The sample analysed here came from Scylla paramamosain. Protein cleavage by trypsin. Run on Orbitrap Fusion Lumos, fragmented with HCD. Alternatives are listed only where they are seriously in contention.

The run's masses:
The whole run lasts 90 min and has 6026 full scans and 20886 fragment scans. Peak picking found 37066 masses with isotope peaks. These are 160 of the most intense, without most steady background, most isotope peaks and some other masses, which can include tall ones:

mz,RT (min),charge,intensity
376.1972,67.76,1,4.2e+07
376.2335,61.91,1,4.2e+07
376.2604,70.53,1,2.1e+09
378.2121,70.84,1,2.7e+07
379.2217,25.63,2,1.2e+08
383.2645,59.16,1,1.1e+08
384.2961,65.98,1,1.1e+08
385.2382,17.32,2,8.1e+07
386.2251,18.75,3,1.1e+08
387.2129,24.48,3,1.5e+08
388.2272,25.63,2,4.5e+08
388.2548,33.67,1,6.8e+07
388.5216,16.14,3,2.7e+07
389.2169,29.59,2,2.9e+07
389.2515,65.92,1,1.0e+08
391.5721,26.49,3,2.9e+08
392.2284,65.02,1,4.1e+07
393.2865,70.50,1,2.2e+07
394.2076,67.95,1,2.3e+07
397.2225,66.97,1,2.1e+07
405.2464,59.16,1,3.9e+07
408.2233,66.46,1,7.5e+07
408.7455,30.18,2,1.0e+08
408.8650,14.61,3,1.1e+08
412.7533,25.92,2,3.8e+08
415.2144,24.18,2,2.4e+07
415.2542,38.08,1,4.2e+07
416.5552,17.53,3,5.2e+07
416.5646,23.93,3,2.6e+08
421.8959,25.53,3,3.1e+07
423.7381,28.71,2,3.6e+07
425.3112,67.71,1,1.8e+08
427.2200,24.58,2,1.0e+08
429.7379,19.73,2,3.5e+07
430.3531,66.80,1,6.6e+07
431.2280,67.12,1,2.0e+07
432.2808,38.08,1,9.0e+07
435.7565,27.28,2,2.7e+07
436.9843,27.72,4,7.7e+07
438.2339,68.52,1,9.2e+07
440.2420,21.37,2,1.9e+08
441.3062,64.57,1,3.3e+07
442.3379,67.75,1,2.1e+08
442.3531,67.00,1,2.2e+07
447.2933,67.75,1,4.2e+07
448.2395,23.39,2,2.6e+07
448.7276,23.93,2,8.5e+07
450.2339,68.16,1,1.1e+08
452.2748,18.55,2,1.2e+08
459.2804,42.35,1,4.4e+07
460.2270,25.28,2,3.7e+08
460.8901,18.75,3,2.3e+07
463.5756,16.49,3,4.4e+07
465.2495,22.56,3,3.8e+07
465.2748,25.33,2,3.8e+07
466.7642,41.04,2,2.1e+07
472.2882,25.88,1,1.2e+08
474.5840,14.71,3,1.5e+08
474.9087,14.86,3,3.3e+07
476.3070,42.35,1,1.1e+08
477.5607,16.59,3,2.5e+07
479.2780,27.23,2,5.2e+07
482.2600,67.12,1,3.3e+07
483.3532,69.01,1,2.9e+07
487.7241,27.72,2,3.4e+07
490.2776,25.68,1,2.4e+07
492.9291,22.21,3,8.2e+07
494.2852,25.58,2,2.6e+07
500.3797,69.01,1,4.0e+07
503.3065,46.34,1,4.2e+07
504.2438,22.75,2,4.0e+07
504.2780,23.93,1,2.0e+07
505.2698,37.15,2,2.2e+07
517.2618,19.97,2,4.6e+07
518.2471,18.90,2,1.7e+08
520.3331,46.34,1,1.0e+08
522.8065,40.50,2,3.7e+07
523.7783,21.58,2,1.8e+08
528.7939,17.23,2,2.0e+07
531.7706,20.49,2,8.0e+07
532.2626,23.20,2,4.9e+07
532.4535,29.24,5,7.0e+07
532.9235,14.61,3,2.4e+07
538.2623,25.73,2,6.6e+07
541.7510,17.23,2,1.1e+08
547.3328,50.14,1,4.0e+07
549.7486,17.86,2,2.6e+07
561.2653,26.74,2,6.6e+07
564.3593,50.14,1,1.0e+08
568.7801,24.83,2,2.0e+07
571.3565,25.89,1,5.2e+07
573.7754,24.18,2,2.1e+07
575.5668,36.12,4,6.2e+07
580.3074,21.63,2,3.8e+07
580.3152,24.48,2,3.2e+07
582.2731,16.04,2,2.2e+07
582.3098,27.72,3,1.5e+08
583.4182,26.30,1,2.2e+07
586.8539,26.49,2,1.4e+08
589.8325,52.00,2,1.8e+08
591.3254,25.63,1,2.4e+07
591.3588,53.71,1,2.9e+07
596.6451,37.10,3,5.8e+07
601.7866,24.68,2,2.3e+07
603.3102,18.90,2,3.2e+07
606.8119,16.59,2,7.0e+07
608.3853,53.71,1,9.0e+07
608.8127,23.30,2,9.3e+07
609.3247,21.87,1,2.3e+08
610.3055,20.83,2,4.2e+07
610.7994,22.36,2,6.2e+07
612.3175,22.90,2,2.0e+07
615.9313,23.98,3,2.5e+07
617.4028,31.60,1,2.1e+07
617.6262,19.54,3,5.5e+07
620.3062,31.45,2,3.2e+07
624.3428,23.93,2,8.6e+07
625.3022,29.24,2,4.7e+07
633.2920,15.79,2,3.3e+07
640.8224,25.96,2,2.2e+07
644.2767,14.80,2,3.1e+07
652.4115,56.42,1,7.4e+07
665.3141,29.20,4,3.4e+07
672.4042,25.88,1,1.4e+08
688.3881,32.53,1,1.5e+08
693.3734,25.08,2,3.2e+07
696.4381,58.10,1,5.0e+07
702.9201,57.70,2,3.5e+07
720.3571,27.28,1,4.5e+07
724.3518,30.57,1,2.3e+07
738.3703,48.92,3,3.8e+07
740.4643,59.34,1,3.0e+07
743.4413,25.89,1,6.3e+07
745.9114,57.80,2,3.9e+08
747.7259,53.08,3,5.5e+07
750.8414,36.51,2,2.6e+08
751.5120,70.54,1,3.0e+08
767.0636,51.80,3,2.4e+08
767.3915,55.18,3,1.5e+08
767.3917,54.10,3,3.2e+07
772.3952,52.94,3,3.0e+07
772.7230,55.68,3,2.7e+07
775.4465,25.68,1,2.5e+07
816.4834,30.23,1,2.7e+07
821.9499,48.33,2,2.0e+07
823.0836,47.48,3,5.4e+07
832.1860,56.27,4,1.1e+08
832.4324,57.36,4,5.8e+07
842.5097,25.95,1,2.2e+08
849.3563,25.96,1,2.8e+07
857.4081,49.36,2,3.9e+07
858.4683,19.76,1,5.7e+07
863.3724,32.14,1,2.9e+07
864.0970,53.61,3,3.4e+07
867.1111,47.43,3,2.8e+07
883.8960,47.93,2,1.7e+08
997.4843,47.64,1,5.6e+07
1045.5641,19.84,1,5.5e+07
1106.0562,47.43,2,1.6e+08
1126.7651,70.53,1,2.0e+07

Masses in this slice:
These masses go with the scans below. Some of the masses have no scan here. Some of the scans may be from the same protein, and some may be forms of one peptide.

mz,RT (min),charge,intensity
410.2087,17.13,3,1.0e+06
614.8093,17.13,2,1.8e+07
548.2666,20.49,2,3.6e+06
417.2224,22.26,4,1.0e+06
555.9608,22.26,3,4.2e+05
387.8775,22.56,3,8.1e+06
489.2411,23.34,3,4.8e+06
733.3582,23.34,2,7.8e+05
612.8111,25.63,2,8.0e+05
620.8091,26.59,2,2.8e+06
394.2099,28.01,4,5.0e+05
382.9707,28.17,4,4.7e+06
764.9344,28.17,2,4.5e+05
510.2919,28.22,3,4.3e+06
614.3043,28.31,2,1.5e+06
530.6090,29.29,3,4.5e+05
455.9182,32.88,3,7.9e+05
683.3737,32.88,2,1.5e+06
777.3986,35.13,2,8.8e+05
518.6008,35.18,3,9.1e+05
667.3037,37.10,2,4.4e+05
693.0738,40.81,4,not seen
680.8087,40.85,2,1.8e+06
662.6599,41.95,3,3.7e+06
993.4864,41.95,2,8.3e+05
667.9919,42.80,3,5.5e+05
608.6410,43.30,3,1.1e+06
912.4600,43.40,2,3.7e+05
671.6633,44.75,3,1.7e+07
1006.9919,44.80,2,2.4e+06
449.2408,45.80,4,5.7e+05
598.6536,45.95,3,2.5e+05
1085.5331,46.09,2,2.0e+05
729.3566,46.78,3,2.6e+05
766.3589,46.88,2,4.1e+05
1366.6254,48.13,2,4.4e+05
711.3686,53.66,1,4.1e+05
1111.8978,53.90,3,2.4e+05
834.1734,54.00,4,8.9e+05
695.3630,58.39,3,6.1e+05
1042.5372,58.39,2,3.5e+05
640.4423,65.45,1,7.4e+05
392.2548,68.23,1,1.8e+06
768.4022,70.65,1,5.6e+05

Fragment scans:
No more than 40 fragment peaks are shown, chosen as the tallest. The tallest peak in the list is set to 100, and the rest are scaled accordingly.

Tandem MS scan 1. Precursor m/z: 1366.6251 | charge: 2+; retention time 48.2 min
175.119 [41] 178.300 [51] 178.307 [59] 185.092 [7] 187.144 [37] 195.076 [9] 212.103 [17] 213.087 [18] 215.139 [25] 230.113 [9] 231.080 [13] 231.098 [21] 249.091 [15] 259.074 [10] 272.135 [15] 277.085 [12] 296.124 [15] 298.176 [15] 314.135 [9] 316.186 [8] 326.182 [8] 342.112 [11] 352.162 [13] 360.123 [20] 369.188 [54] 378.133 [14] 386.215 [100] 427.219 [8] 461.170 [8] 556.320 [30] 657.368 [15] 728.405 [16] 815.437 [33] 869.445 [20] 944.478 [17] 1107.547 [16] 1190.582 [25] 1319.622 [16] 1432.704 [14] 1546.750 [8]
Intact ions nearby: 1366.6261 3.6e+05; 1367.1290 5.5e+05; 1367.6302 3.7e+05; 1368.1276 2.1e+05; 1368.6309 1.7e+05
Explained peaks:
175.12	y1
386.22	y3
556.32	y5
657.37	y6
728.41	y7
815.44	y8
944.48	y9
1107.55	y10
215.14	b2
316.19	b3
272.14	y2-NH3
369.19	y3-NH3
1190.58	y11-CH4SO
1319.62	y12-CH4SO
1432.70	y13-CH4SO
1546.75	y14-CH4SO
298.18	b3-H2O
427.22	b4-H2O
187.14	a2
212.10	int PN
213.09	int TE-H2O
230.11	int TQ
231.08	int M(+15.99)T-H2O
231.10	int TE
249.09	int M(+15.99)T
259.07	int EM(+15.99)-H2O
277.09	int EM(+15.99)
360.12	int TEM(+15.99)-H2O
378.13	int TEM(+15.99)
Likeliest peptide: TLTEM(+15.99)TEATQNLEM(+15.99)YESATGIPNR, probability 90%
Protein: a variant or close relative of Cryptocyanin (O3P69_003805, A0AAW0UDB6)

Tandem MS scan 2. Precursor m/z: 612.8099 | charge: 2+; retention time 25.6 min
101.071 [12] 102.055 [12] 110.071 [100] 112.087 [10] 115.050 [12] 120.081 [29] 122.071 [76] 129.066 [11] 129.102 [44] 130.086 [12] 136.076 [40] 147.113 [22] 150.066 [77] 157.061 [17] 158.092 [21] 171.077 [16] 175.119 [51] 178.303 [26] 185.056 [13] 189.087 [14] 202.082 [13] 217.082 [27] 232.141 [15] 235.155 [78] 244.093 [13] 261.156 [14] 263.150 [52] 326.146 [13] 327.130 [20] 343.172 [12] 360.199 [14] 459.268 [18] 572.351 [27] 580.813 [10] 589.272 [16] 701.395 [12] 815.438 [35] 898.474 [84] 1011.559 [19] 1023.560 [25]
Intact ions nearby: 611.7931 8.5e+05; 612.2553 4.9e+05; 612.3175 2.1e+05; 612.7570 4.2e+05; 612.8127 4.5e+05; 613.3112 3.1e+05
Explained peaks:
175.12	y1
232.14	y2
360.20	y3
459.27	y4
572.35	y5
701.40	y6
815.44	y7
158.09	y1-NH3
343.17	y3-NH3
101.07	imm Q
102.06	imm E
110.07	imm H
112.09	imm R-NH3
Likeliest peptide: (+27.99)-HLMNELVQGR, probability 60%; or YLMDELVQGR selected as M+1, probability 20%
Different peptides fit this precursor.
Protein: a variant or close relative of Cryptocyanin (O3P69_003805, A0AAW0UDB6), if the peptide is right

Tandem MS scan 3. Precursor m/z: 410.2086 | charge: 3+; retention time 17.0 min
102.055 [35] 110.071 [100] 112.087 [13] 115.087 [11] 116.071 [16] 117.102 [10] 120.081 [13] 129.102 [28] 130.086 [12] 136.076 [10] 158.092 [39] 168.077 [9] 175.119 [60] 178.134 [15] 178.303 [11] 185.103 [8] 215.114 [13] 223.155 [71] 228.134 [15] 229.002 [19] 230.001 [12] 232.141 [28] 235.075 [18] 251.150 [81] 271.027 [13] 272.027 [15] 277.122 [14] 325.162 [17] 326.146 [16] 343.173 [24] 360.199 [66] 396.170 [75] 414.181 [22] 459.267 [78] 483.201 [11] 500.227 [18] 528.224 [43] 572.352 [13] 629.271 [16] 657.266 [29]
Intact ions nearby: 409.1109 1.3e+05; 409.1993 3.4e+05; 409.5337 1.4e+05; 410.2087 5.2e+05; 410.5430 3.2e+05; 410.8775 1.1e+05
Explained peaks:
175.12	y1
232.14	y2
360.20	y3
459.27	y4
572.35	y5
251.15	b2
414.18	b3
528.22	b4
657.27	b5
158.09	y1-NH3
215.11	y2-NH3
343.17	y3-NH3
396.17	b3-H2O
223.16	a2
500.23	a4
629.27	a5
228.13	int VQ
277.12	int LM(+31.99)
102.06	imm E
110.07	imm H
112.09	imm R-NH3
Likeliest peptide: HLM(+31.99)NELVQGR, probability 90%
Protein: a variant or close relative of Cryptocyanin (O3P69_003805, A0AAW0UDB6)

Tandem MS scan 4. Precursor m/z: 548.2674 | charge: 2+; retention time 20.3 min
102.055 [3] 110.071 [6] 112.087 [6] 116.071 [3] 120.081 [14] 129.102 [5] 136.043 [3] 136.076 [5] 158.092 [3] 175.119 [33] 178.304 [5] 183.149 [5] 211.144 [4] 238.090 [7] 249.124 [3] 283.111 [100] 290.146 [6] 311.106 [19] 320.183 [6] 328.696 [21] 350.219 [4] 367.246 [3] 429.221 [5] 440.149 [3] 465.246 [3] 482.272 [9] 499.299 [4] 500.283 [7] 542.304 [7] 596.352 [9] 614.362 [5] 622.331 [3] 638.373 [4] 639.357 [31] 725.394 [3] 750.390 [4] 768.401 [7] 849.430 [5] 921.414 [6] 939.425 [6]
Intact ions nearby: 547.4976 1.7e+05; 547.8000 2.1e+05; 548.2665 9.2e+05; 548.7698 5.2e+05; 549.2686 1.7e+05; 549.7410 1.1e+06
Explained peaks:
175.12	y1
290.15	y2
328.70	y5 2+
311.11	b2
440.15	b3
921.41	b7
158.09	y1-NH3
429.22	y3-NH3
542.30	y4-NH3
638.37	y5-H2O
639.36	y5-NH3
320.18	y5-NH3 2+
768.40	y6-NH3
136.04	a1
283.11	a2
183.15	int PL-CO
211.14	int PL
367.25	int PLR
482.27	int PLRD
102.06	imm E
112.09	imm R-NH3
120.08	imm F
Likeliest peptide: M(+31.99)FEPLRDR, probability 90%
Protein: a variant or close relative of Cryptocyanin (O3P69_003805, A0AAW0UDB6)

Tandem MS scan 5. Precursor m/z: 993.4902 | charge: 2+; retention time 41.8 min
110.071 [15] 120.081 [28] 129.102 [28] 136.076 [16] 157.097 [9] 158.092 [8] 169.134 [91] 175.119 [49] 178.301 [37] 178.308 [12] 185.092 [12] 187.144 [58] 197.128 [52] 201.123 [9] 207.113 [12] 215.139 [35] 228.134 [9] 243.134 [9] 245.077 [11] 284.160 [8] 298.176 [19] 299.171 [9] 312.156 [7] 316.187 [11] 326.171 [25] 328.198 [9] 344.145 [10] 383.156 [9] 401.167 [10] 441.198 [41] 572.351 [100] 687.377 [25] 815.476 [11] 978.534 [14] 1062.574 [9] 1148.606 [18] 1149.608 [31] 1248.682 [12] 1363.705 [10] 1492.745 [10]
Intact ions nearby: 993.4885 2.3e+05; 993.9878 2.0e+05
Explained peaks:
175.12	y1
572.35	y6
687.38	y7
815.48	y8
978.53	y9
158.09	y1-NH3
328.20	y3-NH3
1148.61	y11-CH4SO
207.11	a2
228.13	int GGI
284.16	int SPV
299.17	int GGIA
326.17	int PVE
344.15	int VED
441.20	int PVED
120.08	imm F
136.08	imm Y
Likeliest peptide: FSPVEDVSM(+15.99)YKDGGIAVR, probability 90%
Protein: a variant or close relative of Cryptocyanin (O3P69_003805, A0AAW0UDB6)

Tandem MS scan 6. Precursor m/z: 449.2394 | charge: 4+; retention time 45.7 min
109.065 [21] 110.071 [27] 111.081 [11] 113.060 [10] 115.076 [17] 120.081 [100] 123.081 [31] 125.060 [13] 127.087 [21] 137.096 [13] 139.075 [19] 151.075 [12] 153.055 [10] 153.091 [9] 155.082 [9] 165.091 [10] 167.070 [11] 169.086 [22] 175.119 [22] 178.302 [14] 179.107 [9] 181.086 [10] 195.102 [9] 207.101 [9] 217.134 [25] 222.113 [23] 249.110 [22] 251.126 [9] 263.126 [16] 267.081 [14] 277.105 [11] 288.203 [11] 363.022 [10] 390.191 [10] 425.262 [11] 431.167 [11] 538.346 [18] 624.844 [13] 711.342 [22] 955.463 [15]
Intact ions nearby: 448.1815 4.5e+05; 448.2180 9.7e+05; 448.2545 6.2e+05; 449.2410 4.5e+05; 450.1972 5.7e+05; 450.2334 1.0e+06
Explained peaks:
175.12	y1
288.20	y2
425.26	y3
538.35	y4
624.84	y10 2+
711.34	int PIRNDD
110.07	imm H
120.08	imm F
Likeliest peptide: FGPPFPIRNDDIHLR, probability 90%
Protein: a variant or close relative of Cryptocyanin (O3P69_003805, A0AAW0UDB6)

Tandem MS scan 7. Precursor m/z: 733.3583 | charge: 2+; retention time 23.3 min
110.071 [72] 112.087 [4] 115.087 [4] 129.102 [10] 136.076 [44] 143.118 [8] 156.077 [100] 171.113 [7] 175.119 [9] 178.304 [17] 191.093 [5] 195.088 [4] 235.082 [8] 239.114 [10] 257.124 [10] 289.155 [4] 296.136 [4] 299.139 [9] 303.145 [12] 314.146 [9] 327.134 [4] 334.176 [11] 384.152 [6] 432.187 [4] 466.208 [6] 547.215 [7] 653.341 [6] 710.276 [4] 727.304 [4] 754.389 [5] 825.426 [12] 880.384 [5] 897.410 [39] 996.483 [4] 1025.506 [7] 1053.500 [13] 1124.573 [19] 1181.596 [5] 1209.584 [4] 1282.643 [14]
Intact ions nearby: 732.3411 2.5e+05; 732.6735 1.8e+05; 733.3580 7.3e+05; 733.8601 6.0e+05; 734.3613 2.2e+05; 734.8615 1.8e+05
Explained peaks:
156.08	y1
257.12	y2
314.15	y3
171.11	b2
334.18	b3
653.34	b5
897.41	b7
996.48	b8
1053.50	b9
1209.58	b11
239.11	y2-H2O
296.14	y3-H2O
880.38	b7-NH3
143.12	a2
1025.51	a9
1181.60	a11
299.14	int YY-CO
327.13	int YY
110.07	imm H
112.09	imm R-NH3
136.08	imm Y
Likeliest peptide: VAYYREDVGVGTH, probability 99%
Protein: a variant or close relative of Cryptocyanin (O3P69_003805, A0AAW0UDB6)

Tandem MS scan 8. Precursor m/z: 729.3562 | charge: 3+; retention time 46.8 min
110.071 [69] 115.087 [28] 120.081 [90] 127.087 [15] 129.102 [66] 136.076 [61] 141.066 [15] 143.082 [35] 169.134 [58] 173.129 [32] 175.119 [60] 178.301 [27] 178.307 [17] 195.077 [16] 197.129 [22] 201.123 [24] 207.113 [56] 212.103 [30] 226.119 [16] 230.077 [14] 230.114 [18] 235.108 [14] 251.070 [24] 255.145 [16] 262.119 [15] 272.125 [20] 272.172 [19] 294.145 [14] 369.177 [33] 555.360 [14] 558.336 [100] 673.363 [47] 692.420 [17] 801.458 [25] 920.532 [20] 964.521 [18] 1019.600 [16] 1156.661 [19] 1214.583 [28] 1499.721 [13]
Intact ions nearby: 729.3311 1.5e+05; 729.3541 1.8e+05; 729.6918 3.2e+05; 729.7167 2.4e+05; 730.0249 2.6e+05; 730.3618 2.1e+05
Explained peaks:
175.12	y1
558.34	y6
673.36	y7
801.46	y8
964.52	y9
1214.58	y11
1499.72	y14
143.08	b2
230.11	b3
212.10	b3-H2O
115.09	a2
169.13	int PV-CO
173.13	int IS-CO
197.13	int PV
201.12	int IS
207.11	int SF-CO
230.08	int DGG
235.11	int SF
251.07	int SM(+31.99)
262.12	int FN
272.13	int VGD
369.18	int PVGD
120.08	imm F
136.08	imm Y
Likeliest peptide: AASFNPVGDISM(+31.99)YKDGGVAVR, probability 40%
Protein: a variant or close relative of Cryptocyanin (O3P69_003805, A0AAW0UDB6), if the peptide is right

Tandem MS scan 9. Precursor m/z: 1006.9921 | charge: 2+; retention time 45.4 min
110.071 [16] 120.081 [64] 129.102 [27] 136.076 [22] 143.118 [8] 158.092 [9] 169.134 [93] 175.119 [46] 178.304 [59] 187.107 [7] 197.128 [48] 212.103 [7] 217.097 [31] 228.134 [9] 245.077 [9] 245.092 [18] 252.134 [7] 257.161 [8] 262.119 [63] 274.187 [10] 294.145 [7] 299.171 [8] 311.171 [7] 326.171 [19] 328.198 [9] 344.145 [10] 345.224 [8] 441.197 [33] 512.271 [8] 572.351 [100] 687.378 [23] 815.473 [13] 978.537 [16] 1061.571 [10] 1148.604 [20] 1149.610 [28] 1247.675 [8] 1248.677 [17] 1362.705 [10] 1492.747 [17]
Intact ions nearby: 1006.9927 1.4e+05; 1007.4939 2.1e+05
Explained peaks:
175.12	y1
274.19	y2
345.22	y3
572.35	y6
687.38	y7
815.47	y8
978.54	y9
262.12	b2
158.09	y1-NH3
257.16	y2-NH3
328.20	y3-NH3
1061.57	y10-CH4SO
1148.60	y11-CH4SO
1247.68	y12-CH4SO
1362.71	y13-CH4SO
245.09	b2-NH3
169.13	int PV-CO
187.11	int VS
197.13	int PV
212.10	int NP
228.13	int GGI
245.08	int ED
299.17	int GGIA
311.17	int NPV
326.17	int PVE
344.15	int VED
441.20	int PVED
120.08	imm F
136.08	imm Y
1149.61	y11-CH4SO isotope
Likeliest peptide: FNPVEDVSM(+15.99)YKDGGIAVR, probability 90%
Protein: a variant or close relative of Cryptocyanin (O3P69_003805, A0AAW0UDB6)

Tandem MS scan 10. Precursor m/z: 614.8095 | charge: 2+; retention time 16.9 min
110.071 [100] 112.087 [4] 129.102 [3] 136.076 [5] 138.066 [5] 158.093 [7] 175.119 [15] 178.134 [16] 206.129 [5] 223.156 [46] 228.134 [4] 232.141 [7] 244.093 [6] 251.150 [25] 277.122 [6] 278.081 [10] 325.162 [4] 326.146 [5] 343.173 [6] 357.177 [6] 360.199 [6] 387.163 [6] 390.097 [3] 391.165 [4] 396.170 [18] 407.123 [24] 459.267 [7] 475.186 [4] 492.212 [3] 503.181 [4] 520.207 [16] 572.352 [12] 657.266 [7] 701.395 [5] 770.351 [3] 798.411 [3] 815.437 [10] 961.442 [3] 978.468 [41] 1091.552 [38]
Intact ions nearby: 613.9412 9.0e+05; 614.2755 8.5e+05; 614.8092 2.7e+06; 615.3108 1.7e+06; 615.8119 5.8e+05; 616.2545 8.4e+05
Same neutral mass as scan 3, at another charge and at about the same time. Recurring here: that scan's b2, b5, y1, y2, y3, y4 and y5.
Explained peaks:
175.12	y1
232.14	y2
360.20	y3
459.27	y4
572.35	y5
701.40	y6
815.44	y7
978.47	y8
1091.55	y9
251.15	b2
657.27	b5
770.35	b6
158.09	y1-NH3
343.17	y3-NH3
798.41	y7-NH3
961.44	y8-NH3
396.17	b3-H2O
223.16	a2
228.13	int VQ
244.09	int NE
277.12	int LM(+31.99)
278.08	int M(+31.99)N
357.18	int NEL
391.17	int LM(+31.99)N
407.12	int M(+31.99)NE
520.21	int LM(+31.99)NE
110.07	imm H
112.09	imm R-NH3
Likeliest peptide: HLM(+31.99)NELVQGR, probability 90%
Protein: a variant or close relative of Cryptocyanin (O3P69_003805, A0AAW0UDB6)

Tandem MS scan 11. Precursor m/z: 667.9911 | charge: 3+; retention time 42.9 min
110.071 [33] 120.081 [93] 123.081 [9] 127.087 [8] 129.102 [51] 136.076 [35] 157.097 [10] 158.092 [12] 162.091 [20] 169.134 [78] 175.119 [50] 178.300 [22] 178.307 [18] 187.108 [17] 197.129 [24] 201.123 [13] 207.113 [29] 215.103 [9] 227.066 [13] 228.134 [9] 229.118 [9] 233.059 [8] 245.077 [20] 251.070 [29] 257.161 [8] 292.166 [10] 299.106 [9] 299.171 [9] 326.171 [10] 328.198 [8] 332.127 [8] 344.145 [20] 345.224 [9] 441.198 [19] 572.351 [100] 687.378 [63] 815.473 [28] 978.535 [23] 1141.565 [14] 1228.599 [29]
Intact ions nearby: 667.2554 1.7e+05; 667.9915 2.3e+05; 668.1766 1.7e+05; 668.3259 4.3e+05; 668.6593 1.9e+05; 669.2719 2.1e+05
Explained peaks:
175.12	y1
345.22	y3
572.35	y6
687.38	y7
815.47	y8
978.54	y9
1141.57	y10
1228.60	y11
158.09	y1-NH3
257.16	y2-NH3
328.20	y3-NH3
207.11	a2
169.13	int PV-CO
187.11	int VS
197.13	int PV
201.12	int VE-CO
215.10	int DV
227.07	int ED-H2O
228.13	int GGI
229.12	int VE
233.06	int SM(+31.99)-H2O
245.08	int ED
251.07	int SM(+31.99)
292.17	int YK
299.17	int GGIA
326.17	int PVE
344.15	int VED
441.20	int PVED
120.08	imm F
136.08	imm Y
Likeliest peptide: FSPVEDVSM(+31.99)YKDGGIAVR, probability 40%
Protein: a variant or close relative of Cryptocyanin (O3P69_003805, A0AAW0UDB6), if the peptide is right

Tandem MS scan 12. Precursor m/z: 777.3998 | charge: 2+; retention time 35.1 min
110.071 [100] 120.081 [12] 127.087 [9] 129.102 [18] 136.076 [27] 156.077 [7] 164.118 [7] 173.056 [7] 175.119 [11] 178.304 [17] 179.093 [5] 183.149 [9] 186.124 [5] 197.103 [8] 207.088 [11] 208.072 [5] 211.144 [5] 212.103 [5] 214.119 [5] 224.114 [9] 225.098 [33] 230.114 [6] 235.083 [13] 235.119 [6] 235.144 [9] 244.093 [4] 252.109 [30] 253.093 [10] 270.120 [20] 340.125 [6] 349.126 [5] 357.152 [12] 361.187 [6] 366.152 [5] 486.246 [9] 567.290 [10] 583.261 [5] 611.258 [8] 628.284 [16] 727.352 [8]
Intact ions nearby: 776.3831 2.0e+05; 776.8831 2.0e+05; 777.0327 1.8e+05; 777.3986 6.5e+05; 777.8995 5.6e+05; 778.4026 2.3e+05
Explained peaks:
270.12	y2
357.15	y3
567.29	y5
628.28	b5
727.35	b6
252.11	y2-H2O
253.09	y2-NH3
340.13	y3-NH3
611.26	b5-NH3
235.14	a2
183.15	int IP-CO
186.12	int NV-CO
197.10	int SH-CO
207.09	int SH-H2O
211.14	int IP
214.12	int NV
225.10	int SH
361.19	int NVF
366.15	int NHN
110.07	imm H
120.08	imm F
136.08	imm Y
Likeliest peptide: VYNHNVFIPISHN, probability 90%
Protein: a variant or close relative of Cryptocyanin (O3P69_003805, A0AAW0UDB6)

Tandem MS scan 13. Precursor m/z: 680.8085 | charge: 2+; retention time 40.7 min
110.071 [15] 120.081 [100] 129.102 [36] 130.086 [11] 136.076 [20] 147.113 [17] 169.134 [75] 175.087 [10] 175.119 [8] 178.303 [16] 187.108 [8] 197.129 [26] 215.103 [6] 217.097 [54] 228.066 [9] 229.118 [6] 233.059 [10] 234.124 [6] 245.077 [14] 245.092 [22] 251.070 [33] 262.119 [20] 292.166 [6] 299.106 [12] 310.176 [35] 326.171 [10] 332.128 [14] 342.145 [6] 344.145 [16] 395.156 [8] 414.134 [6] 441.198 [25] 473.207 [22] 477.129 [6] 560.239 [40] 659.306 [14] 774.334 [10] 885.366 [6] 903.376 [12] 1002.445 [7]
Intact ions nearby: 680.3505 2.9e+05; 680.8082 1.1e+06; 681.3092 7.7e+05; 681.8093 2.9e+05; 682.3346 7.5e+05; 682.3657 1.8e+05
Explained peaks:
147.11	y1
310.18	y2
473.21	y3
560.24	y4
659.31	y5
774.33	y6
903.38	y7
1002.45	y8
262.12	b2
129.10	y1-H2O
130.09	y1-NH3
292.17	y2-H2O
885.37	y7-H2O
245.09	b2-NH3
342.15	b3-NH3
234.12	a2
169.13	int PV-CO
187.11	int VS
197.13	int PV
215.10	int DV
229.12	int VE
233.06	int SM(+31.99)-H2O
245.08	int ED
251.07	int SM(+31.99)
326.17	int PVE
344.15	int VED
414.13	int SM(+31.99)Y
441.20	int PVED
120.08	imm F
136.08	imm Y
Likeliest peptide: FNPVEDVSM(+31.99)YK, probability 90%
Protein: a variant or close relative of Cryptocyanin (O3P69_003805, A0AAW0UDB6)

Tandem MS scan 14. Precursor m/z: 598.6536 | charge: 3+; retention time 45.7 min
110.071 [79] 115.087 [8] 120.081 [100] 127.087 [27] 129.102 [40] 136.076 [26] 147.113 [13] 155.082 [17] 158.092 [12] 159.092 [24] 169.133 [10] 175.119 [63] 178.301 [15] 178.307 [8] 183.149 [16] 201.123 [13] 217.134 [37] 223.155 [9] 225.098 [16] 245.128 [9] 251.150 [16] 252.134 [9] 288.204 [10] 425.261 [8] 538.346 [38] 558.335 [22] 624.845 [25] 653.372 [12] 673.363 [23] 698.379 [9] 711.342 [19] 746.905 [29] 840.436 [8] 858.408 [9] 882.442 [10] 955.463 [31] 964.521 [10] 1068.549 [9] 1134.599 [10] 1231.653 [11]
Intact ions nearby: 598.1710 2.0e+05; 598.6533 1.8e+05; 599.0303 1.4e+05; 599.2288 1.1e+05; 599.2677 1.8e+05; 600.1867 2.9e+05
The same neutral mass as scan 6, at another charge and at about the same time. Shared peaks include scan 6's y1, y2, y3, y4 and y10 2+.
Explained peaks:
175.12	y1
288.20	y2
425.26	y3
538.35	y4
653.37	y5
882.44	y7
624.85	y10 2+
698.38	y11 2+
746.91	y12 2+
158.09	y1-NH3
1134.60	y9-NH3
1231.65	y10-NH3
127.09	int GP-CO
155.08	int GP
217.13	int PF-CO
223.16	int IH-CO
245.13	int PF
251.15	int IH
252.13	int GPP
711.34	int PIRNDD
110.07	imm H
120.08	imm F
Likeliest peptide: FGPPFPIRNDDIHLR, probability 99%
Protein: a variant or close relative of Cryptocyanin (O3P69_003805, A0AAW0UDB6)

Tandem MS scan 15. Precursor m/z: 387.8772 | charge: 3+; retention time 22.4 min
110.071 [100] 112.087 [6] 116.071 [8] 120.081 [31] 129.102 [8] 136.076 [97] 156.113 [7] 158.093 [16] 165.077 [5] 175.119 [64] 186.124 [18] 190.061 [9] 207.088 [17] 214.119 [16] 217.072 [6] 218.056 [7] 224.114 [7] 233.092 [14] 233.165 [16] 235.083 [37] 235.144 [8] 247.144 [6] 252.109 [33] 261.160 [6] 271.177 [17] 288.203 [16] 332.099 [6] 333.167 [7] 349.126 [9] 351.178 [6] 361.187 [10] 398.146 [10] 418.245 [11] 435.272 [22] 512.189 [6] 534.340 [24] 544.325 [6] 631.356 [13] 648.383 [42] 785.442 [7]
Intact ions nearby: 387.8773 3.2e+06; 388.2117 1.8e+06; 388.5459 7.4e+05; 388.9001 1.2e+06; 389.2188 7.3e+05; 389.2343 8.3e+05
Explained peaks:
175.12	y1
288.20	y2
435.27	y3
534.34	y4
648.38	y5
785.44	y6
158.09	y1-NH3
271.18	y2-NH3
418.25	y3-NH3
631.36	y5-NH3
235.14	a2
186.12	int NV-CO
214.12	int NV
224.11	int NH-CO
233.17	int FL-CO
247.14	int VF
252.11	int NH
261.16	int FL
351.18	int HNV
361.19	int NVF
110.07	imm H
112.09	imm R-NH3
120.08	imm F
136.08	imm Y
Likeliest peptide: VYNHNVFLR, probability 50%; or VYNHNVFIR, probability 50%
The I/L forms fit the peaks equally well.
Protein: a variant or close relative of Cryptocyanin (O3P69_003805, A0AAW0UDB6)

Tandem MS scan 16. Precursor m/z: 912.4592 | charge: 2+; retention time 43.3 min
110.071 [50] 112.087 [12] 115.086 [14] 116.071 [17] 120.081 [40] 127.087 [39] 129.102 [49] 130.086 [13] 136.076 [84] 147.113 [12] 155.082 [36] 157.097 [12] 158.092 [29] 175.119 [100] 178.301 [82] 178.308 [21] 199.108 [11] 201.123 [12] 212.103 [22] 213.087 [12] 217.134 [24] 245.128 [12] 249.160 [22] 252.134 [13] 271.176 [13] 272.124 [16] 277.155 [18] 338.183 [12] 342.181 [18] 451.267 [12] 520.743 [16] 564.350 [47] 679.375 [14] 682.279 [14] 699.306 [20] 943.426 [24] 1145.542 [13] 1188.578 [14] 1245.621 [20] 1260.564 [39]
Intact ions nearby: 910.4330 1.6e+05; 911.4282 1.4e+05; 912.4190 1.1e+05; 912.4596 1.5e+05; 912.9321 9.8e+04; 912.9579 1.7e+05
Explained peaks:
175.12	y1
451.27	y3
564.35	y4
679.38	y5
1145.54	b10
1260.56	b11
158.09	y1-NH3
271.18	y2-NH3
1245.62	y10-NH3
252.13	int GPP
342.18	int PPF
699.31	int PTRNDD
112.09	imm R-NH3
120.08	imm F
136.08	imm Y
Likeliest peptide: YGPPFPTRNDDIYLR, probability 90%
Protein: a variant or close relative of Cryptocyanin (O3P69_003805, A0AAW0UDB6)

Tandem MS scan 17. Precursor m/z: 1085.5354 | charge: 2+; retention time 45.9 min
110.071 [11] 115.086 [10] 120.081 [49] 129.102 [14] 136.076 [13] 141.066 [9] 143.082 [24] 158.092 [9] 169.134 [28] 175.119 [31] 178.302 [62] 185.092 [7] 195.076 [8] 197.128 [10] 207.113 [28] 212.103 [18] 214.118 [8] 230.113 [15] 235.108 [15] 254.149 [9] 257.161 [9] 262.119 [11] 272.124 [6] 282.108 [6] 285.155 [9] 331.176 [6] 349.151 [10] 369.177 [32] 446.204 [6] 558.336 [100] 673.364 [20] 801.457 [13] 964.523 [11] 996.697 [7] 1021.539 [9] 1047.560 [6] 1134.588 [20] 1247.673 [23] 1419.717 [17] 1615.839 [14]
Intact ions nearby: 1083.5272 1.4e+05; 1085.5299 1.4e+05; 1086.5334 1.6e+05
Explained peaks:
175.12	y1
558.34	y6
673.36	y7
801.46	y8
964.52	y9
143.08	b2
230.11	b3
158.09	y1-NH3
257.16	y2-NH3
1047.56	y10-CH4SO
1134.59	y11-CH4SO
1247.67	y12-CH4SO
1419.72	y14-CH4SO
1615.84	y16-CH4SO
212.10	b3-H2O
115.09	a2
169.13	int PV-CO
197.13	int PV
207.11	int SF-CO
214.12	int GGV
235.11	int SF
254.15	int PVG
262.12	int FN
272.12	int VGD
285.16	int GGVA
349.15	int SFN
369.18	int PVGD
446.20	int SFNP
120.08	imm F
136.08	imm Y
Likeliest peptide: AASFNPVGDISM(+15.99)YKDGGVAVR, probability 90%
Protein: a variant or close relative of Cryptocyanin (O3P69_003805, A0AAW0UDB6)

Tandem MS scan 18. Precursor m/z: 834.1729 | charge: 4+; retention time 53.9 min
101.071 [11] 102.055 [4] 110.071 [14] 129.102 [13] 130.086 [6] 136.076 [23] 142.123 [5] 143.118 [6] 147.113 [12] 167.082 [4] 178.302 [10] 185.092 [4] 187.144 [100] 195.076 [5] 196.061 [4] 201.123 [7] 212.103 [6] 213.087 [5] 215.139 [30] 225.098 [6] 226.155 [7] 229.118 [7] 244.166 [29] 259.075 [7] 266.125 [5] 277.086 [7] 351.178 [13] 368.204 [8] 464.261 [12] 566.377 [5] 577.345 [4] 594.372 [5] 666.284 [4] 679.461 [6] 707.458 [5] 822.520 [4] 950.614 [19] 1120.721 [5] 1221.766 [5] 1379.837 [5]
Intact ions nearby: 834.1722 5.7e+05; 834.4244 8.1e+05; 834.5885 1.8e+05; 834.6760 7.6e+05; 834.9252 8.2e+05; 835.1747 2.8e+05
Explained peaks:
147.11	y1
244.17	y2
950.61	y8
1120.72	y10
1221.77	y11
1379.84	y13
215.14	b2
129.10	y1-H2O
130.09	y1-NH3
226.16	y2-H2O
187.14	a2
201.12	int VE-CO
212.10	int PN
225.10	int SH
229.12	int VE
259.08	int EM(+15.99)-H2O
266.13	int HQ
277.09	int EM(+15.99)
368.20	int PNR
594.37	int PNRLL
707.46	int PNRLLL
101.07	imm Q
102.06	imm E
110.07	imm H
136.08	imm Y
Likeliest peptide: TLVEM(+15.99)TESHQTLEM(+15.99)YESATGIPNRLLLPK, probability 90%
Protein: a variant or close relative of Cryptocyanin (O3P69_003805, A0AAW0UDB6)

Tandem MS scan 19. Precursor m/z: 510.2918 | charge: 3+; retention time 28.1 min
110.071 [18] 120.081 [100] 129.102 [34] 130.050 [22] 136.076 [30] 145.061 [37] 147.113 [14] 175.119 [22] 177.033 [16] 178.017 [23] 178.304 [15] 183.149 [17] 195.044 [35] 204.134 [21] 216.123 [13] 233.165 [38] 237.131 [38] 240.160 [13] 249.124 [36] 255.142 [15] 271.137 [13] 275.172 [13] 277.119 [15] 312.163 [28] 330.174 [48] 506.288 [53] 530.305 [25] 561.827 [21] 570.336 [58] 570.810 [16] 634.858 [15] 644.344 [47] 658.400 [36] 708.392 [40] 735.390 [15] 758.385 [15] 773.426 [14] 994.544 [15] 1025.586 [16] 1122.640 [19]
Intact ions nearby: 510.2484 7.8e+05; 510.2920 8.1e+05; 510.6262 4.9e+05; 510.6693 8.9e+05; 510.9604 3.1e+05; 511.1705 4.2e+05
Explained peaks:
147.11	y1
204.13	y2
275.17	y3
658.40	y6
773.43	y7
570.34	y10 2+
634.86	y11 2+
708.39	y12 2+
129.10	y1-H2O
1025.59	y9-NH3
1122.64	y10-NH3
561.83	y10-NH3 2+
233.17	a2
120.08	imm F
Likeliest peptide: IFEPLRDNRLAGK, probability 99%
Protein: a variant or close relative of Cryptocyanin (O3P69_003805, A0AAW0UDB6)

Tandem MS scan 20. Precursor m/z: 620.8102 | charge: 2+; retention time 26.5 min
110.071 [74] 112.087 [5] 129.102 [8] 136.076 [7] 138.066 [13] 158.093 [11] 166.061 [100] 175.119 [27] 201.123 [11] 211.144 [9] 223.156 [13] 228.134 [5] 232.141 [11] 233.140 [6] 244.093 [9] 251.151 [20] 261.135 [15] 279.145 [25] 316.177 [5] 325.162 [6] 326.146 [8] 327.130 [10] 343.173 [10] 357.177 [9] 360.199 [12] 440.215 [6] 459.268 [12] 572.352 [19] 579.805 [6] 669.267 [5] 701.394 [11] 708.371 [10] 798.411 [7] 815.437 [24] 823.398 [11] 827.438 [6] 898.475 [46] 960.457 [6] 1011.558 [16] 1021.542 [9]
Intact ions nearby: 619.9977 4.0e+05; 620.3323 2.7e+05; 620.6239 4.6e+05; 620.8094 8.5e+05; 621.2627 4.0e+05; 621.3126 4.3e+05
Against scan 10, this peptide measures about 12.00 Da heavier. Shared peaks include scan 10's y1, y2, y3, y4, y5, y6 and y7. Moved by the same mass: that scan's b5 to 669.27.
Explained peaks:
175.12	y1
232.14	y2
360.20	y3
459.27	y4
572.35	y5
701.39	y6
815.44	y7
166.06	b1
279.15	b2
669.27	b5
158.09	y1-NH3
343.17	y3-NH3
798.41	y7-NH3
898.48	y8-CH4SO
1011.56	y9-CH4SO
261.14	b2-H2O
138.07	a1
251.15	a2
228.13	int VQ
244.09	int NE
357.18	int NEL
110.07	imm H
112.09	imm R-NH3
Likeliest peptide: (+27.99)-HLM(+15.99)NELVQGR, probability 90%
Protein: a variant or close relative of Cryptocyanin (O3P69_003805, A0AAW0UDB6)

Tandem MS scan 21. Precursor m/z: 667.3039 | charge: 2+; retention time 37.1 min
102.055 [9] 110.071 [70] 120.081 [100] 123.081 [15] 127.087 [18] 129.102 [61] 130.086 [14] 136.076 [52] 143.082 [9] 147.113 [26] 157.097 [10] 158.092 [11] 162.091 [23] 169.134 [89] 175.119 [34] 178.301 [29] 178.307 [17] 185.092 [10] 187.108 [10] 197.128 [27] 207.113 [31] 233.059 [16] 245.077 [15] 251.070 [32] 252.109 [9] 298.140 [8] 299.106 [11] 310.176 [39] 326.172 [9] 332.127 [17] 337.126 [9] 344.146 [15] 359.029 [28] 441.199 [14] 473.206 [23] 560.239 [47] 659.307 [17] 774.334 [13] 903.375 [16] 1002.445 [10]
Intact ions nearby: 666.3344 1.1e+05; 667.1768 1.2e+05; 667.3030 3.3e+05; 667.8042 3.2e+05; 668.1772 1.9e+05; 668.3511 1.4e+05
Explained peaks:
147.11	y1
310.18	y2
473.21	y3
560.24	y4
659.31	y5
774.33	y6
903.38	y7
1002.45	y8
129.10	y1-H2O
130.09	y1-NH3
207.11	a2
326.17	int PVE
344.15	int VED
441.20	int PVED
102.06	imm E
120.08	imm F
136.08	imm Y
Likeliest peptide: FSPVEDVSM(+31.99)YK, probability 90%
Protein: a variant or close relative of Cryptocyanin (O3P69_003805, A0AAW0UDB6)

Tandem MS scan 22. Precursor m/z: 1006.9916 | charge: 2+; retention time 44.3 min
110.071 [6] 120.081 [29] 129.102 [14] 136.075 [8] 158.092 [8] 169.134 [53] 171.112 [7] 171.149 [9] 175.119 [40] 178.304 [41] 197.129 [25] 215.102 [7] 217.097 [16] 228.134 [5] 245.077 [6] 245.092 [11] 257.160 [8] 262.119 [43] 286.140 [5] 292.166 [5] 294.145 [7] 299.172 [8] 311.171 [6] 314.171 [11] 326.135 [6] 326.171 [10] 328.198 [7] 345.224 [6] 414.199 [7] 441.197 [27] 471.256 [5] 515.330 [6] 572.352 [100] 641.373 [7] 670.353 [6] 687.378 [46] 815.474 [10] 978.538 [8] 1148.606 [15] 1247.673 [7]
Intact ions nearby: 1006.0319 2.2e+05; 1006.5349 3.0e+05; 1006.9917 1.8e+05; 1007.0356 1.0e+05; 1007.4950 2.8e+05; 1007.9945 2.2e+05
Same precursor as scan 9. Shared peaks include scan 9's b2, y1, y3, y6, y7, y8 and y9.
Explained peaks:
175.12	y1
345.22	y3
515.33	y5
572.35	y6
687.38	y7
815.47	y8
978.54	y9
262.12	b2
158.09	y1-NH3
257.16	y2-NH3
328.20	y3-NH3
670.35	y7-NH3
1148.61	y11-CH4SO
1247.67	y12-CH4SO
245.09	b2-NH3
169.13	int PV-CO
171.11	int GI
197.13	int PV
215.10	int DV
228.13	int GGI
245.08	int ED
292.17	int YK
299.17	int GGIA
311.17	int NPV
326.17	int PVE
441.20	int PVED
120.08	imm F
136.08	imm Y
Likeliest peptide: FNPVEDVSM(+15.99)YKDGGIAVR, probability 90%
Protein: a variant or close relative of Cryptocyanin (O3P69_003805, A0AAW0UDB6)

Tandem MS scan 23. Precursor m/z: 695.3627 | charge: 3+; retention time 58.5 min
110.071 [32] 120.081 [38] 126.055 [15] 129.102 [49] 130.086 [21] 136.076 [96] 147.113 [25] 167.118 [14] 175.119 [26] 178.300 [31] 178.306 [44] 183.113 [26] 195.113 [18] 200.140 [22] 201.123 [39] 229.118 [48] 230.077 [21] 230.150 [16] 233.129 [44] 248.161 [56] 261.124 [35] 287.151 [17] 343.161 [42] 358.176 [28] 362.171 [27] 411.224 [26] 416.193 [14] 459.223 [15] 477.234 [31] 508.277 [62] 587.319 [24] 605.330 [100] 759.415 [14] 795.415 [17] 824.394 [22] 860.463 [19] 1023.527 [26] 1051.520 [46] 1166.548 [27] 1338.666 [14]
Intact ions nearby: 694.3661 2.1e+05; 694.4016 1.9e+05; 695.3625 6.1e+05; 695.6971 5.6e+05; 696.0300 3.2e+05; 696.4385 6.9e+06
Explained peaks:
147.11	y1
248.16	y2
411.22	y3
508.28	y4
605.33	y5
229.12	b2
343.16	b3
759.42	b6
1051.52	b8
129.10	y1-H2O
130.09	y1-NH3
230.15	y2-H2O
587.32	y5-H2O
201.12	a2
1023.53	a8
167.12	int PP-CO
195.11	int PP
230.08	int DN
233.13	int PY-CO
261.12	int PY
358.18	int PPY
362.17	int PYT
459.22	int PPYT
120.08	imm F
136.08	imm Y
Likeliest peptide: IDNIFREYIDSLPPYTK, probability 99%
Protein: a variant or close relative of Cryptocyanin (O3P69_003805, A0AAW0UDB6)

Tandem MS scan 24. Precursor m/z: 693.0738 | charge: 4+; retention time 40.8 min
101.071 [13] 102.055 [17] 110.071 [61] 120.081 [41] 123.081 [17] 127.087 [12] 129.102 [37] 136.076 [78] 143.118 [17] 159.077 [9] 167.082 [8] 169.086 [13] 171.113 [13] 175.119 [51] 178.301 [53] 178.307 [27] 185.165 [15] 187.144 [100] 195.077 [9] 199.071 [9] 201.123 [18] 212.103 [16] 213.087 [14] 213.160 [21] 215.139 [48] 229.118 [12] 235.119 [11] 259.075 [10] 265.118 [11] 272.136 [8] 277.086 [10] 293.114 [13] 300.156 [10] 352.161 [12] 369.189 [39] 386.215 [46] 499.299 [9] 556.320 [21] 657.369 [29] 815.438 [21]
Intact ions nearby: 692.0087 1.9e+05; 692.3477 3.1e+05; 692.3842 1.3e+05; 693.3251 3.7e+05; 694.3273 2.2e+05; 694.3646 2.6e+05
Against scan 18, this peptide measures about 564.40 Da lighter. Shared peaks include scan 18's b2. Shifted by that mass: scan 18's y8 to 386.22 (y3 here), y10 to 556.32 (y5 here), y11 to 657.37 (y6 here), y13 to 815.44 (y8 here).
Explained peaks:
175.12	y1
386.22	y3
499.30	y4
556.32	y5
657.37	y6
815.44	y8
215.14	b2
272.14	y2-NH3
369.19	y3-NH3
187.14	a2
143.12	int GI-CO
159.08	int SA
171.11	int GI
185.17	int LV-CO
201.12	int VE-CO
212.10	int PN
213.16	int LV
229.12	int VE
259.08	int EM(+15.99)-H2O
265.12	int YE-CO
277.09	int EM(+15.99)
293.11	int YE
101.07	imm Q
102.06	imm E
110.07	imm H
136.08	imm Y
Likeliest peptide: TLVEM(+15.99)TESHQTLEM(+15.99)YESATGIPNR, probability 90%
Protein: a variant or close relative of Cryptocyanin (O3P69_003805, A0AAW0UDB6)

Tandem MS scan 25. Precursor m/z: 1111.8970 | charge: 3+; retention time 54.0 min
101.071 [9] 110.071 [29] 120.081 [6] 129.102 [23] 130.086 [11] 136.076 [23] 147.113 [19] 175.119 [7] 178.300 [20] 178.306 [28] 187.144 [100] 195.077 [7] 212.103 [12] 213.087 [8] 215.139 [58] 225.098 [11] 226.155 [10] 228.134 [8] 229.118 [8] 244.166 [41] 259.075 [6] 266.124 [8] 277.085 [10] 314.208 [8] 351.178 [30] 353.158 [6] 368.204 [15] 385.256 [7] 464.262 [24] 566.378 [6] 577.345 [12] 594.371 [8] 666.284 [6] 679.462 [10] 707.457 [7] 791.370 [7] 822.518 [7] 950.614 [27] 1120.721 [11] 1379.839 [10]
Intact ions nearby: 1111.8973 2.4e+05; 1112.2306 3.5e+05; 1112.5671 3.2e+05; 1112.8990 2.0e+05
Same neutral mass as scan 18, at another charge and at about the same time. The peaks in common include scan 18's b2, y1, y2, y8, y10 and y13.
Explained peaks:
147.11	y1
244.17	y2
950.61	y8
1120.72	y10
1379.84	y13
215.14	b2
314.21	b3
129.10	y1-H2O
130.09	y1-NH3
226.16	y2-H2O
187.14	a2
212.10	int PN
225.10	int SH
229.12	int VE
259.08	int EM(+15.99)-H2O
266.12	int HQ
277.09	int EM(+15.99)
353.16	int SHQ
368.20	int PNR
594.37	int PNRLL
707.46	int PNRLLL
101.07	imm Q
110.07	imm H
136.08	imm Y
Likeliest peptide: TLVEM(+15.99)TESHQTLEM(+15.99)YESATGIPNRLLLPK, probability 90%
Protein: a variant or close relative of Cryptocyanin (O3P69_003805, A0AAW0UDB6)

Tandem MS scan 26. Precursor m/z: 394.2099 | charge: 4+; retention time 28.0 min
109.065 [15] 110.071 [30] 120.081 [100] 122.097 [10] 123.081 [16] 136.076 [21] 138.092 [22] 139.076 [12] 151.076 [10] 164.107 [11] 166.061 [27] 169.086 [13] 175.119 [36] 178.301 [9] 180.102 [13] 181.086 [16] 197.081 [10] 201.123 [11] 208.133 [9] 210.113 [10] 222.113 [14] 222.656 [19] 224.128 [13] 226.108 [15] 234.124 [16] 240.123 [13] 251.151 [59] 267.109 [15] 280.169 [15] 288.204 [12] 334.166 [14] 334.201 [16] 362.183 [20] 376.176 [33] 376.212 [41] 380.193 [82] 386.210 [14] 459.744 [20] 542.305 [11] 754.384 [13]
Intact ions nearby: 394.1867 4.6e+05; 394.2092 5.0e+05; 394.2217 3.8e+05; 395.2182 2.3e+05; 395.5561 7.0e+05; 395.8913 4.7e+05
Explained peaks:
175.12	y1
288.20	y2
222.66	y3 2+
280.17	y4 2+
251.15	b2
380.19	b3
542.31	y4-NH3
362.18	b3-H2O
267.11	int HE
110.07	imm H
120.08	imm F
Likeliest peptide: IHEIVFM(+15.99)EDRIR, probability 99%
Protein: a variant or close relative of Cryptocyanin (O3P69_003805, A0AAW0UDB6)

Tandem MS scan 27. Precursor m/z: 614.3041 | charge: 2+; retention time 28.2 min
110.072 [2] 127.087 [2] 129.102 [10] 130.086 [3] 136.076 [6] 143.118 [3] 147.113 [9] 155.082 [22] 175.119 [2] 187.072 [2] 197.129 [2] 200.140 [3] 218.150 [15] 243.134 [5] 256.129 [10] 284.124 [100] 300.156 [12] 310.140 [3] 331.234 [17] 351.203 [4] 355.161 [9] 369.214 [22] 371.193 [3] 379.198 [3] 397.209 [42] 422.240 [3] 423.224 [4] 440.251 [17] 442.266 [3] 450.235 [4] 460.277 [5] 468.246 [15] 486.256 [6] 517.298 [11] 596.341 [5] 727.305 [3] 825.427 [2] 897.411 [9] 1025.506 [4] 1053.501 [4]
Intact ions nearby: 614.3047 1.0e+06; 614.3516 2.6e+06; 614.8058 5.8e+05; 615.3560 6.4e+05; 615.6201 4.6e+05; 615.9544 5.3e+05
Explained peaks:
897.41	b7
1053.50	b9
143.12	a2
1025.51	a9
136.08	imm Y
Likeliest peptide: VAYYREDVGVG, probability 45%
Protein: a variant or close relative of Cryptocyanin (O3P69_003805, A0AAW0UDB6), if the peptide is right

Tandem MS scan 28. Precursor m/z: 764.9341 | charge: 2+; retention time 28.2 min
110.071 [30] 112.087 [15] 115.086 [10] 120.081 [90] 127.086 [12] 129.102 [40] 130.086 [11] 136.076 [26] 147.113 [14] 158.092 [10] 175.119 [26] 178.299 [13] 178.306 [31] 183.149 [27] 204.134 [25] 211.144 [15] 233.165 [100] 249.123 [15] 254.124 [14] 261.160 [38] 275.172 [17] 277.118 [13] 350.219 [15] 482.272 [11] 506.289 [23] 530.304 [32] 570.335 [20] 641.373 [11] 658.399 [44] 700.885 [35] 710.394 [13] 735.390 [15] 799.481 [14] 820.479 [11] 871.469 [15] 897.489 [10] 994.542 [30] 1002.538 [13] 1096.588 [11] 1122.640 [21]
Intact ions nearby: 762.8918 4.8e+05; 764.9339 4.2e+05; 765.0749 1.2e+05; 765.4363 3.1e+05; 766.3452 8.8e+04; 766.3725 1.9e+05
Same neutral mass as scan 19, in a different charge state and at about the same time. Recurring here: scan 19's y1, y2, y3, y6 and y10 2+.
Explained peaks:
147.11	y1
204.13	y2
275.17	y3
658.40	y6
570.34	y10 2+
261.16	b2
871.47	b7
129.10	y1-H2O
130.09	y1-NH3
641.37	y6-NH3
1122.64	y10-NH3
233.17	a2
183.15	int PL-CO
211.14	int PL
249.12	int FE-CO
277.12	int FE
482.27	int PLRD
112.09	imm R-NH3
120.08	imm F
Likeliest peptide: IFEPLRDNRLAGK, probability 99%
Protein: a variant or close relative of Cryptocyanin (O3P69_003805, A0AAW0UDB6)

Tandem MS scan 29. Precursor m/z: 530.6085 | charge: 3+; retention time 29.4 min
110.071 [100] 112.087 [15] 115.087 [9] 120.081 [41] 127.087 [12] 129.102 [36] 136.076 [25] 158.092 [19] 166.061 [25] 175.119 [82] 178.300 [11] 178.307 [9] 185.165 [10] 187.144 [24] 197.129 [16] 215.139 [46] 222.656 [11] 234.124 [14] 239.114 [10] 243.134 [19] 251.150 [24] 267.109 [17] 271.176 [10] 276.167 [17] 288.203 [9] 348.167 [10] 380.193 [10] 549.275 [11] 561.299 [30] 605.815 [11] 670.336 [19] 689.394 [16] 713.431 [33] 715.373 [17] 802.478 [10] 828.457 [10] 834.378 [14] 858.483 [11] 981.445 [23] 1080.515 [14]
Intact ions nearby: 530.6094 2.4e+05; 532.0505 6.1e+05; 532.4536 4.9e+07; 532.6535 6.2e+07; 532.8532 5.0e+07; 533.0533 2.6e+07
Compared with scan 26, this peptide measures about 15.99 Da heavier. Recurring here: scan 26's b2, b3, y1, y2 and y3 2+.
Explained peaks:
175.12	y1
288.20	y2
222.66	y3 2+
549.28	y8 2+
605.82	y9 2+
670.34	y10 2+
251.15	b2
380.19	b3
158.09	y1-NH3
271.18	y2-NH3
834.38	y6-NH3
981.45	y7-NH3
1080.52	y8-NH3
215.14	int EI-CO
239.11	int HE-CO
243.13	int EI
267.11	int HE
110.07	imm H
112.09	imm R-NH3
120.08	imm F
Likeliest peptide: IHEIVFM(+31.99)EDRIR, probability 80%
Protein: a variant or close relative of Cryptocyanin (O3P69_003805, A0AAW0UDB6), if the peptide is right

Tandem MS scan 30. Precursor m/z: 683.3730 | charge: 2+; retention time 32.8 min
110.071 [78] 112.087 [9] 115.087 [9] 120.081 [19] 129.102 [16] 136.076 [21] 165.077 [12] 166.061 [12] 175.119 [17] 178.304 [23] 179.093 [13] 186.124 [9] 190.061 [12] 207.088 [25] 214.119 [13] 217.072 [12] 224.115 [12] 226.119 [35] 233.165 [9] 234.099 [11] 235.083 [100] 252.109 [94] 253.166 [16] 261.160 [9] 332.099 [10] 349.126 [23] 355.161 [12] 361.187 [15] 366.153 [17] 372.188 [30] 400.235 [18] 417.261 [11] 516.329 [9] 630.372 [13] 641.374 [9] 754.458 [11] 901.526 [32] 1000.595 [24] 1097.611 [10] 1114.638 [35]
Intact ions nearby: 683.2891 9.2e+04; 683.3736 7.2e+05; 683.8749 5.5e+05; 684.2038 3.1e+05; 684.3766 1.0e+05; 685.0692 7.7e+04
Explained peaks:
372.19	y3
641.37	y5
754.46	y6
901.53	y7
1000.60	y8
1114.64	y9
252.11	b2
366.15	b3
355.16	y3-NH3
1097.61	y9-NH3
234.10	b2-H2O
235.08	b2-NH3
349.13	b3-NH3
224.12	a2
186.12	int NV-CO
214.12	int NV
226.12	int PQ
233.17	int FL-CO
261.16	int FL
361.19	int NVF
417.26	int FLR
516.33	int VFLR
110.07	imm H
112.09	imm R-NH3
120.08	imm F
Likeliest peptide: NHNVFLRLPQQ, probability 99%
Protein: a variant or close relative of Cryptocyanin (O3P69_003805, A0AAW0UDB6)

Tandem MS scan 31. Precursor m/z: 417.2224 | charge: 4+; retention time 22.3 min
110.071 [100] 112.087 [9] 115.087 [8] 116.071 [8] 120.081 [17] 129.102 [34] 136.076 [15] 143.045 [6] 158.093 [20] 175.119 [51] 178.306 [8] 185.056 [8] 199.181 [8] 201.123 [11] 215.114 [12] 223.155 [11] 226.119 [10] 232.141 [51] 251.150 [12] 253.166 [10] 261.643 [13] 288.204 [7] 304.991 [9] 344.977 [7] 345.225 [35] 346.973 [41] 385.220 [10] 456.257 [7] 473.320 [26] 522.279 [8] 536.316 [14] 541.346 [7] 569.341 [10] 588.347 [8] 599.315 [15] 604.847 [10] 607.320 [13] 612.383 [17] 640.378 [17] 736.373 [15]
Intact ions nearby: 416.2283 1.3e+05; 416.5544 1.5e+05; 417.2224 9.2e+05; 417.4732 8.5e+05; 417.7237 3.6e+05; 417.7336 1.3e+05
Explained peaks:
175.12	y1
232.14	y2
345.23	y3
473.32	y4
588.35	y5
536.32	y9 2+
604.85	y10 2+
158.09	y1-NH3
215.11	y2-NH3
223.16	int IH-CO
251.15	int IH
385.22	int LRD
522.28	int HLRD
110.07	imm H
112.09	imm R-NH3
Likeliest peptide: NDDIHLRDVDKIGR, probability 99%
Protein: a variant or close relative of Cryptocyanin (O3P69_003805, A0AAW0UDB6)

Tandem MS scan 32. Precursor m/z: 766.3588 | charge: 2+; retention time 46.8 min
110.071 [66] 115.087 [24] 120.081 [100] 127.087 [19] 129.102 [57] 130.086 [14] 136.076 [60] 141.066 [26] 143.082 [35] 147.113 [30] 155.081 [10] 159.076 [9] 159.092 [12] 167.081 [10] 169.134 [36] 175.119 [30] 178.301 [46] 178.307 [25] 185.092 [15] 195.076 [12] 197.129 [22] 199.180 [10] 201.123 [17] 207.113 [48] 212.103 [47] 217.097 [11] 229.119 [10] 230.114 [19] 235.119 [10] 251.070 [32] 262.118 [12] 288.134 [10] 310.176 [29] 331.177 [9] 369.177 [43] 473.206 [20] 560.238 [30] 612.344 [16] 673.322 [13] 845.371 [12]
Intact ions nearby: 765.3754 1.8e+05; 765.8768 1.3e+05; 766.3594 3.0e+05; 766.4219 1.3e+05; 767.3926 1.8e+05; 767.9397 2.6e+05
Explained peaks:
147.11	y1
310.18	y2
473.21	y3
560.24	y4
673.32	y5
845.37	y7
143.08	b2
230.11	b3
129.10	y1-H2O
130.09	y1-NH3
212.10	b3-H2O
115.09	a2
141.07	int AS-H2O
159.08	int AS
169.13	int PV-CO
197.13	int PV
201.12	int IS
229.12	int DI
251.07	int SM(+31.99)
262.12	int FN
369.18	int PVGD
120.08	imm F
136.08	imm Y
Likeliest peptide: AASFNPVGDISM(+31.99)YK, probability 90%
Protein: a variant or close relative of Cryptocyanin (O3P69_003805, A0AAW0UDB6)

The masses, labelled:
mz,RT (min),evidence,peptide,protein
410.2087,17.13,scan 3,HLM(+31.99)NELVQGR,a variant or close relative of Cryptocyanin (A0AAW0UDB6)
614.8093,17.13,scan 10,HLM(+31.99)NELVQGR,a variant or close relative of Cryptocyanin (A0AAW0UDB6)
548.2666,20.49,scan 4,M(+31.99)FEPLRDR,a variant or close relative of Cryptocyanin (A0AAW0UDB6)
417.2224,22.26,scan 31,NDDIHLRDVDKIGR,a variant or close relative of Cryptocyanin (A0AAW0UDB6)
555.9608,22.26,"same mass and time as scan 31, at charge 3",NDDIHLRDVDKIGR,a variant or close relative of Cryptocyanin (A0AAW0UDB6)
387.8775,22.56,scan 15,VYNHNVFLR (I or L uncertain),a variant or close relative of Cryptocyanin (A0AAW0UDB6)
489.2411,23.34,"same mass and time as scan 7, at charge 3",VAYYREDVGVGTH,a variant or close relative of Cryptocyanin (A0AAW0UDB6)
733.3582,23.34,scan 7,VAYYREDVGVGTH,a variant or close relative of Cryptocyanin (A0AAW0UDB6)
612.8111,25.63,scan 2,(+27.99)-HLMNELVQGR (uncertain),"a variant or close relative of Cryptocyanin (A0AAW0UDB6), if the peptide is right"
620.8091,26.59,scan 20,(+27.99)-HLM(+15.99)NELVQGR,a variant or close relative of Cryptocyanin (A0AAW0UDB6)
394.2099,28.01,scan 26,IHEIVFM(+15.99)EDRIR,a variant or close relative of Cryptocyanin (A0AAW0UDB6)
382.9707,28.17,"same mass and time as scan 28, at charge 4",IFEPLRDNRLAGK,a variant or close relative of Cryptocyanin (A0AAW0UDB6)
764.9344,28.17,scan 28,IFEPLRDNRLAGK,a variant or close relative of Cryptocyanin (A0AAW0UDB6)
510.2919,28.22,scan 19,IFEPLRDNRLAGK,a variant or close relative of Cryptocyanin (A0AAW0UDB6)
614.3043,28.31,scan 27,VAYYREDVGVG (only a guess),"a variant or close relative of Cryptocyanin (A0AAW0UDB6), if the peptide is right"
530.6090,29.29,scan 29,IHEIVFM(+31.99)EDRIR (uncertain),"a variant or close relative of Cryptocyanin (A0AAW0UDB6), if the peptide is right"
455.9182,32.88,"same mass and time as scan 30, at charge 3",NHNVFLRLPQQ,a variant or close relative of Cryptocyanin (A0AAW0UDB6)
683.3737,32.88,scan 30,NHNVFLRLPQQ,a variant or close relative of Cryptocyanin (A0AAW0UDB6)
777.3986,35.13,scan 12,VYNHNVFIPISHN,a variant or close relative of Cryptocyanin (A0AAW0UDB6)
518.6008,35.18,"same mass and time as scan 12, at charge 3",VYNHNVFIPISHN,a variant or close relative of Cryptocyanin (A0AAW0UDB6)
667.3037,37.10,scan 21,FSPVEDVSM(+31.99)YK,a variant or close relative of Cryptocyanin (A0AAW0UDB6)
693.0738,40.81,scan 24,TLVEM(+15.99)TESHQTLEM(+15.99)YESATGIPNR,a variant or close relative of Cryptocyanin (A0AAW0UDB6)
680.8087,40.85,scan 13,FNPVEDVSM(+31.99)YK,a variant or close relative of Cryptocyanin (A0AAW0UDB6)
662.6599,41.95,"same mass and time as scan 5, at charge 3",FSPVEDVSM(+15.99)YKDGGIAVR,a variant or close relative of Cryptocyanin (A0AAW0UDB6)
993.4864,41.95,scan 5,FSPVEDVSM(+15.99)YKDGGIAVR,a variant or close relative of Cryptocyanin (A0AAW0UDB6)
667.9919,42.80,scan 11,FSPVEDVSM(+31.99)YKDGGIAVR (only a guess),"a variant or close relative of Cryptocyanin (A0AAW0UDB6), if the peptide is right"
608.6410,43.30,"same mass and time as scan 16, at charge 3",YGPPFPTRNDDIYLR,a variant or close relative of Cryptocyanin (A0AAW0UDB6)
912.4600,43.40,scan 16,YGPPFPTRNDDIYLR,a variant or close relative of Cryptocyanin (A0AAW0UDB6)
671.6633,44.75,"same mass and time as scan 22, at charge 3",FNPVEDVSM(+15.99)YKDGGIAVR,a variant or close relative of Cryptocyanin (A0AAW0UDB6)
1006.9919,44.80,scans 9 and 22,FNPVEDVSM(+15.99)YKDGGIAVR,a variant or close relative of Cryptocyanin (A0AAW0UDB6)
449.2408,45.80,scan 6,FGPPFPIRNDDIHLR,a variant or close relative of Cryptocyanin (A0AAW0UDB6)
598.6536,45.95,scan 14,FGPPFPIRNDDIHLR,a variant or close relative of Cryptocyanin (A0AAW0UDB6)
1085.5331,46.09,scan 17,AASFNPVGDISM(+15.99)YKDGGVAVR,a variant or close relative of Cryptocyanin (A0AAW0UDB6)
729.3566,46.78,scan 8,AASFNPVGDISM(+31.99)YKDGGVAVR (only a guess),"a variant or close relative of Cryptocyanin (A0AAW0UDB6), if the peptide is right"
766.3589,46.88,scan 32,AASFNPVGDISM(+31.99)YK,a variant or close relative of Cryptocyanin (A0AAW0UDB6)
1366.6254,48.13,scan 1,TLTEM(+15.99)TEATQNLEM(+15.99)YESATGIPNR,a variant or close relative of Cryptocyanin (A0AAW0UDB6)
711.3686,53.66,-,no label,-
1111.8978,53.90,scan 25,TLVEM(+15.99)TESHQTLEM(+15.99)YESATGIPNRLLLPK,a variant or close relative of Cryptocyanin (A0AAW0UDB6)
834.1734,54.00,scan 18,TLVEM(+15.99)TESHQTLEM(+15.99)YESATGIPNRLLLPK,a variant or close relative of Cryptocyanin (A0AAW0UDB6)
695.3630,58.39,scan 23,IDNIFREYIDSLPPYTK,a variant or close relative of Cryptocyanin (A0AAW0UDB6)
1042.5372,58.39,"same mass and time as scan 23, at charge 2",IDNIFREYIDSLPPYTK,a variant or close relative of Cryptocyanin (A0AAW0UDB6)
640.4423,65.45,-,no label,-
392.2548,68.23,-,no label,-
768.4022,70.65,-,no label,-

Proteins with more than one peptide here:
- Scans 1, 3, 4, 5, 6, 7, 9, 10, 12, 13, 14, 15, 16, 17, 18, 19, 20, 21, 22, 23, 24, 25, 26, 28, 30, 31 and 32: 21 peptides of Cryptocyanin (O3P69_003805, A0AAW0UDB6) or of its close relatives. Scans 2, 8, 11, 27 and 29 may belong here too.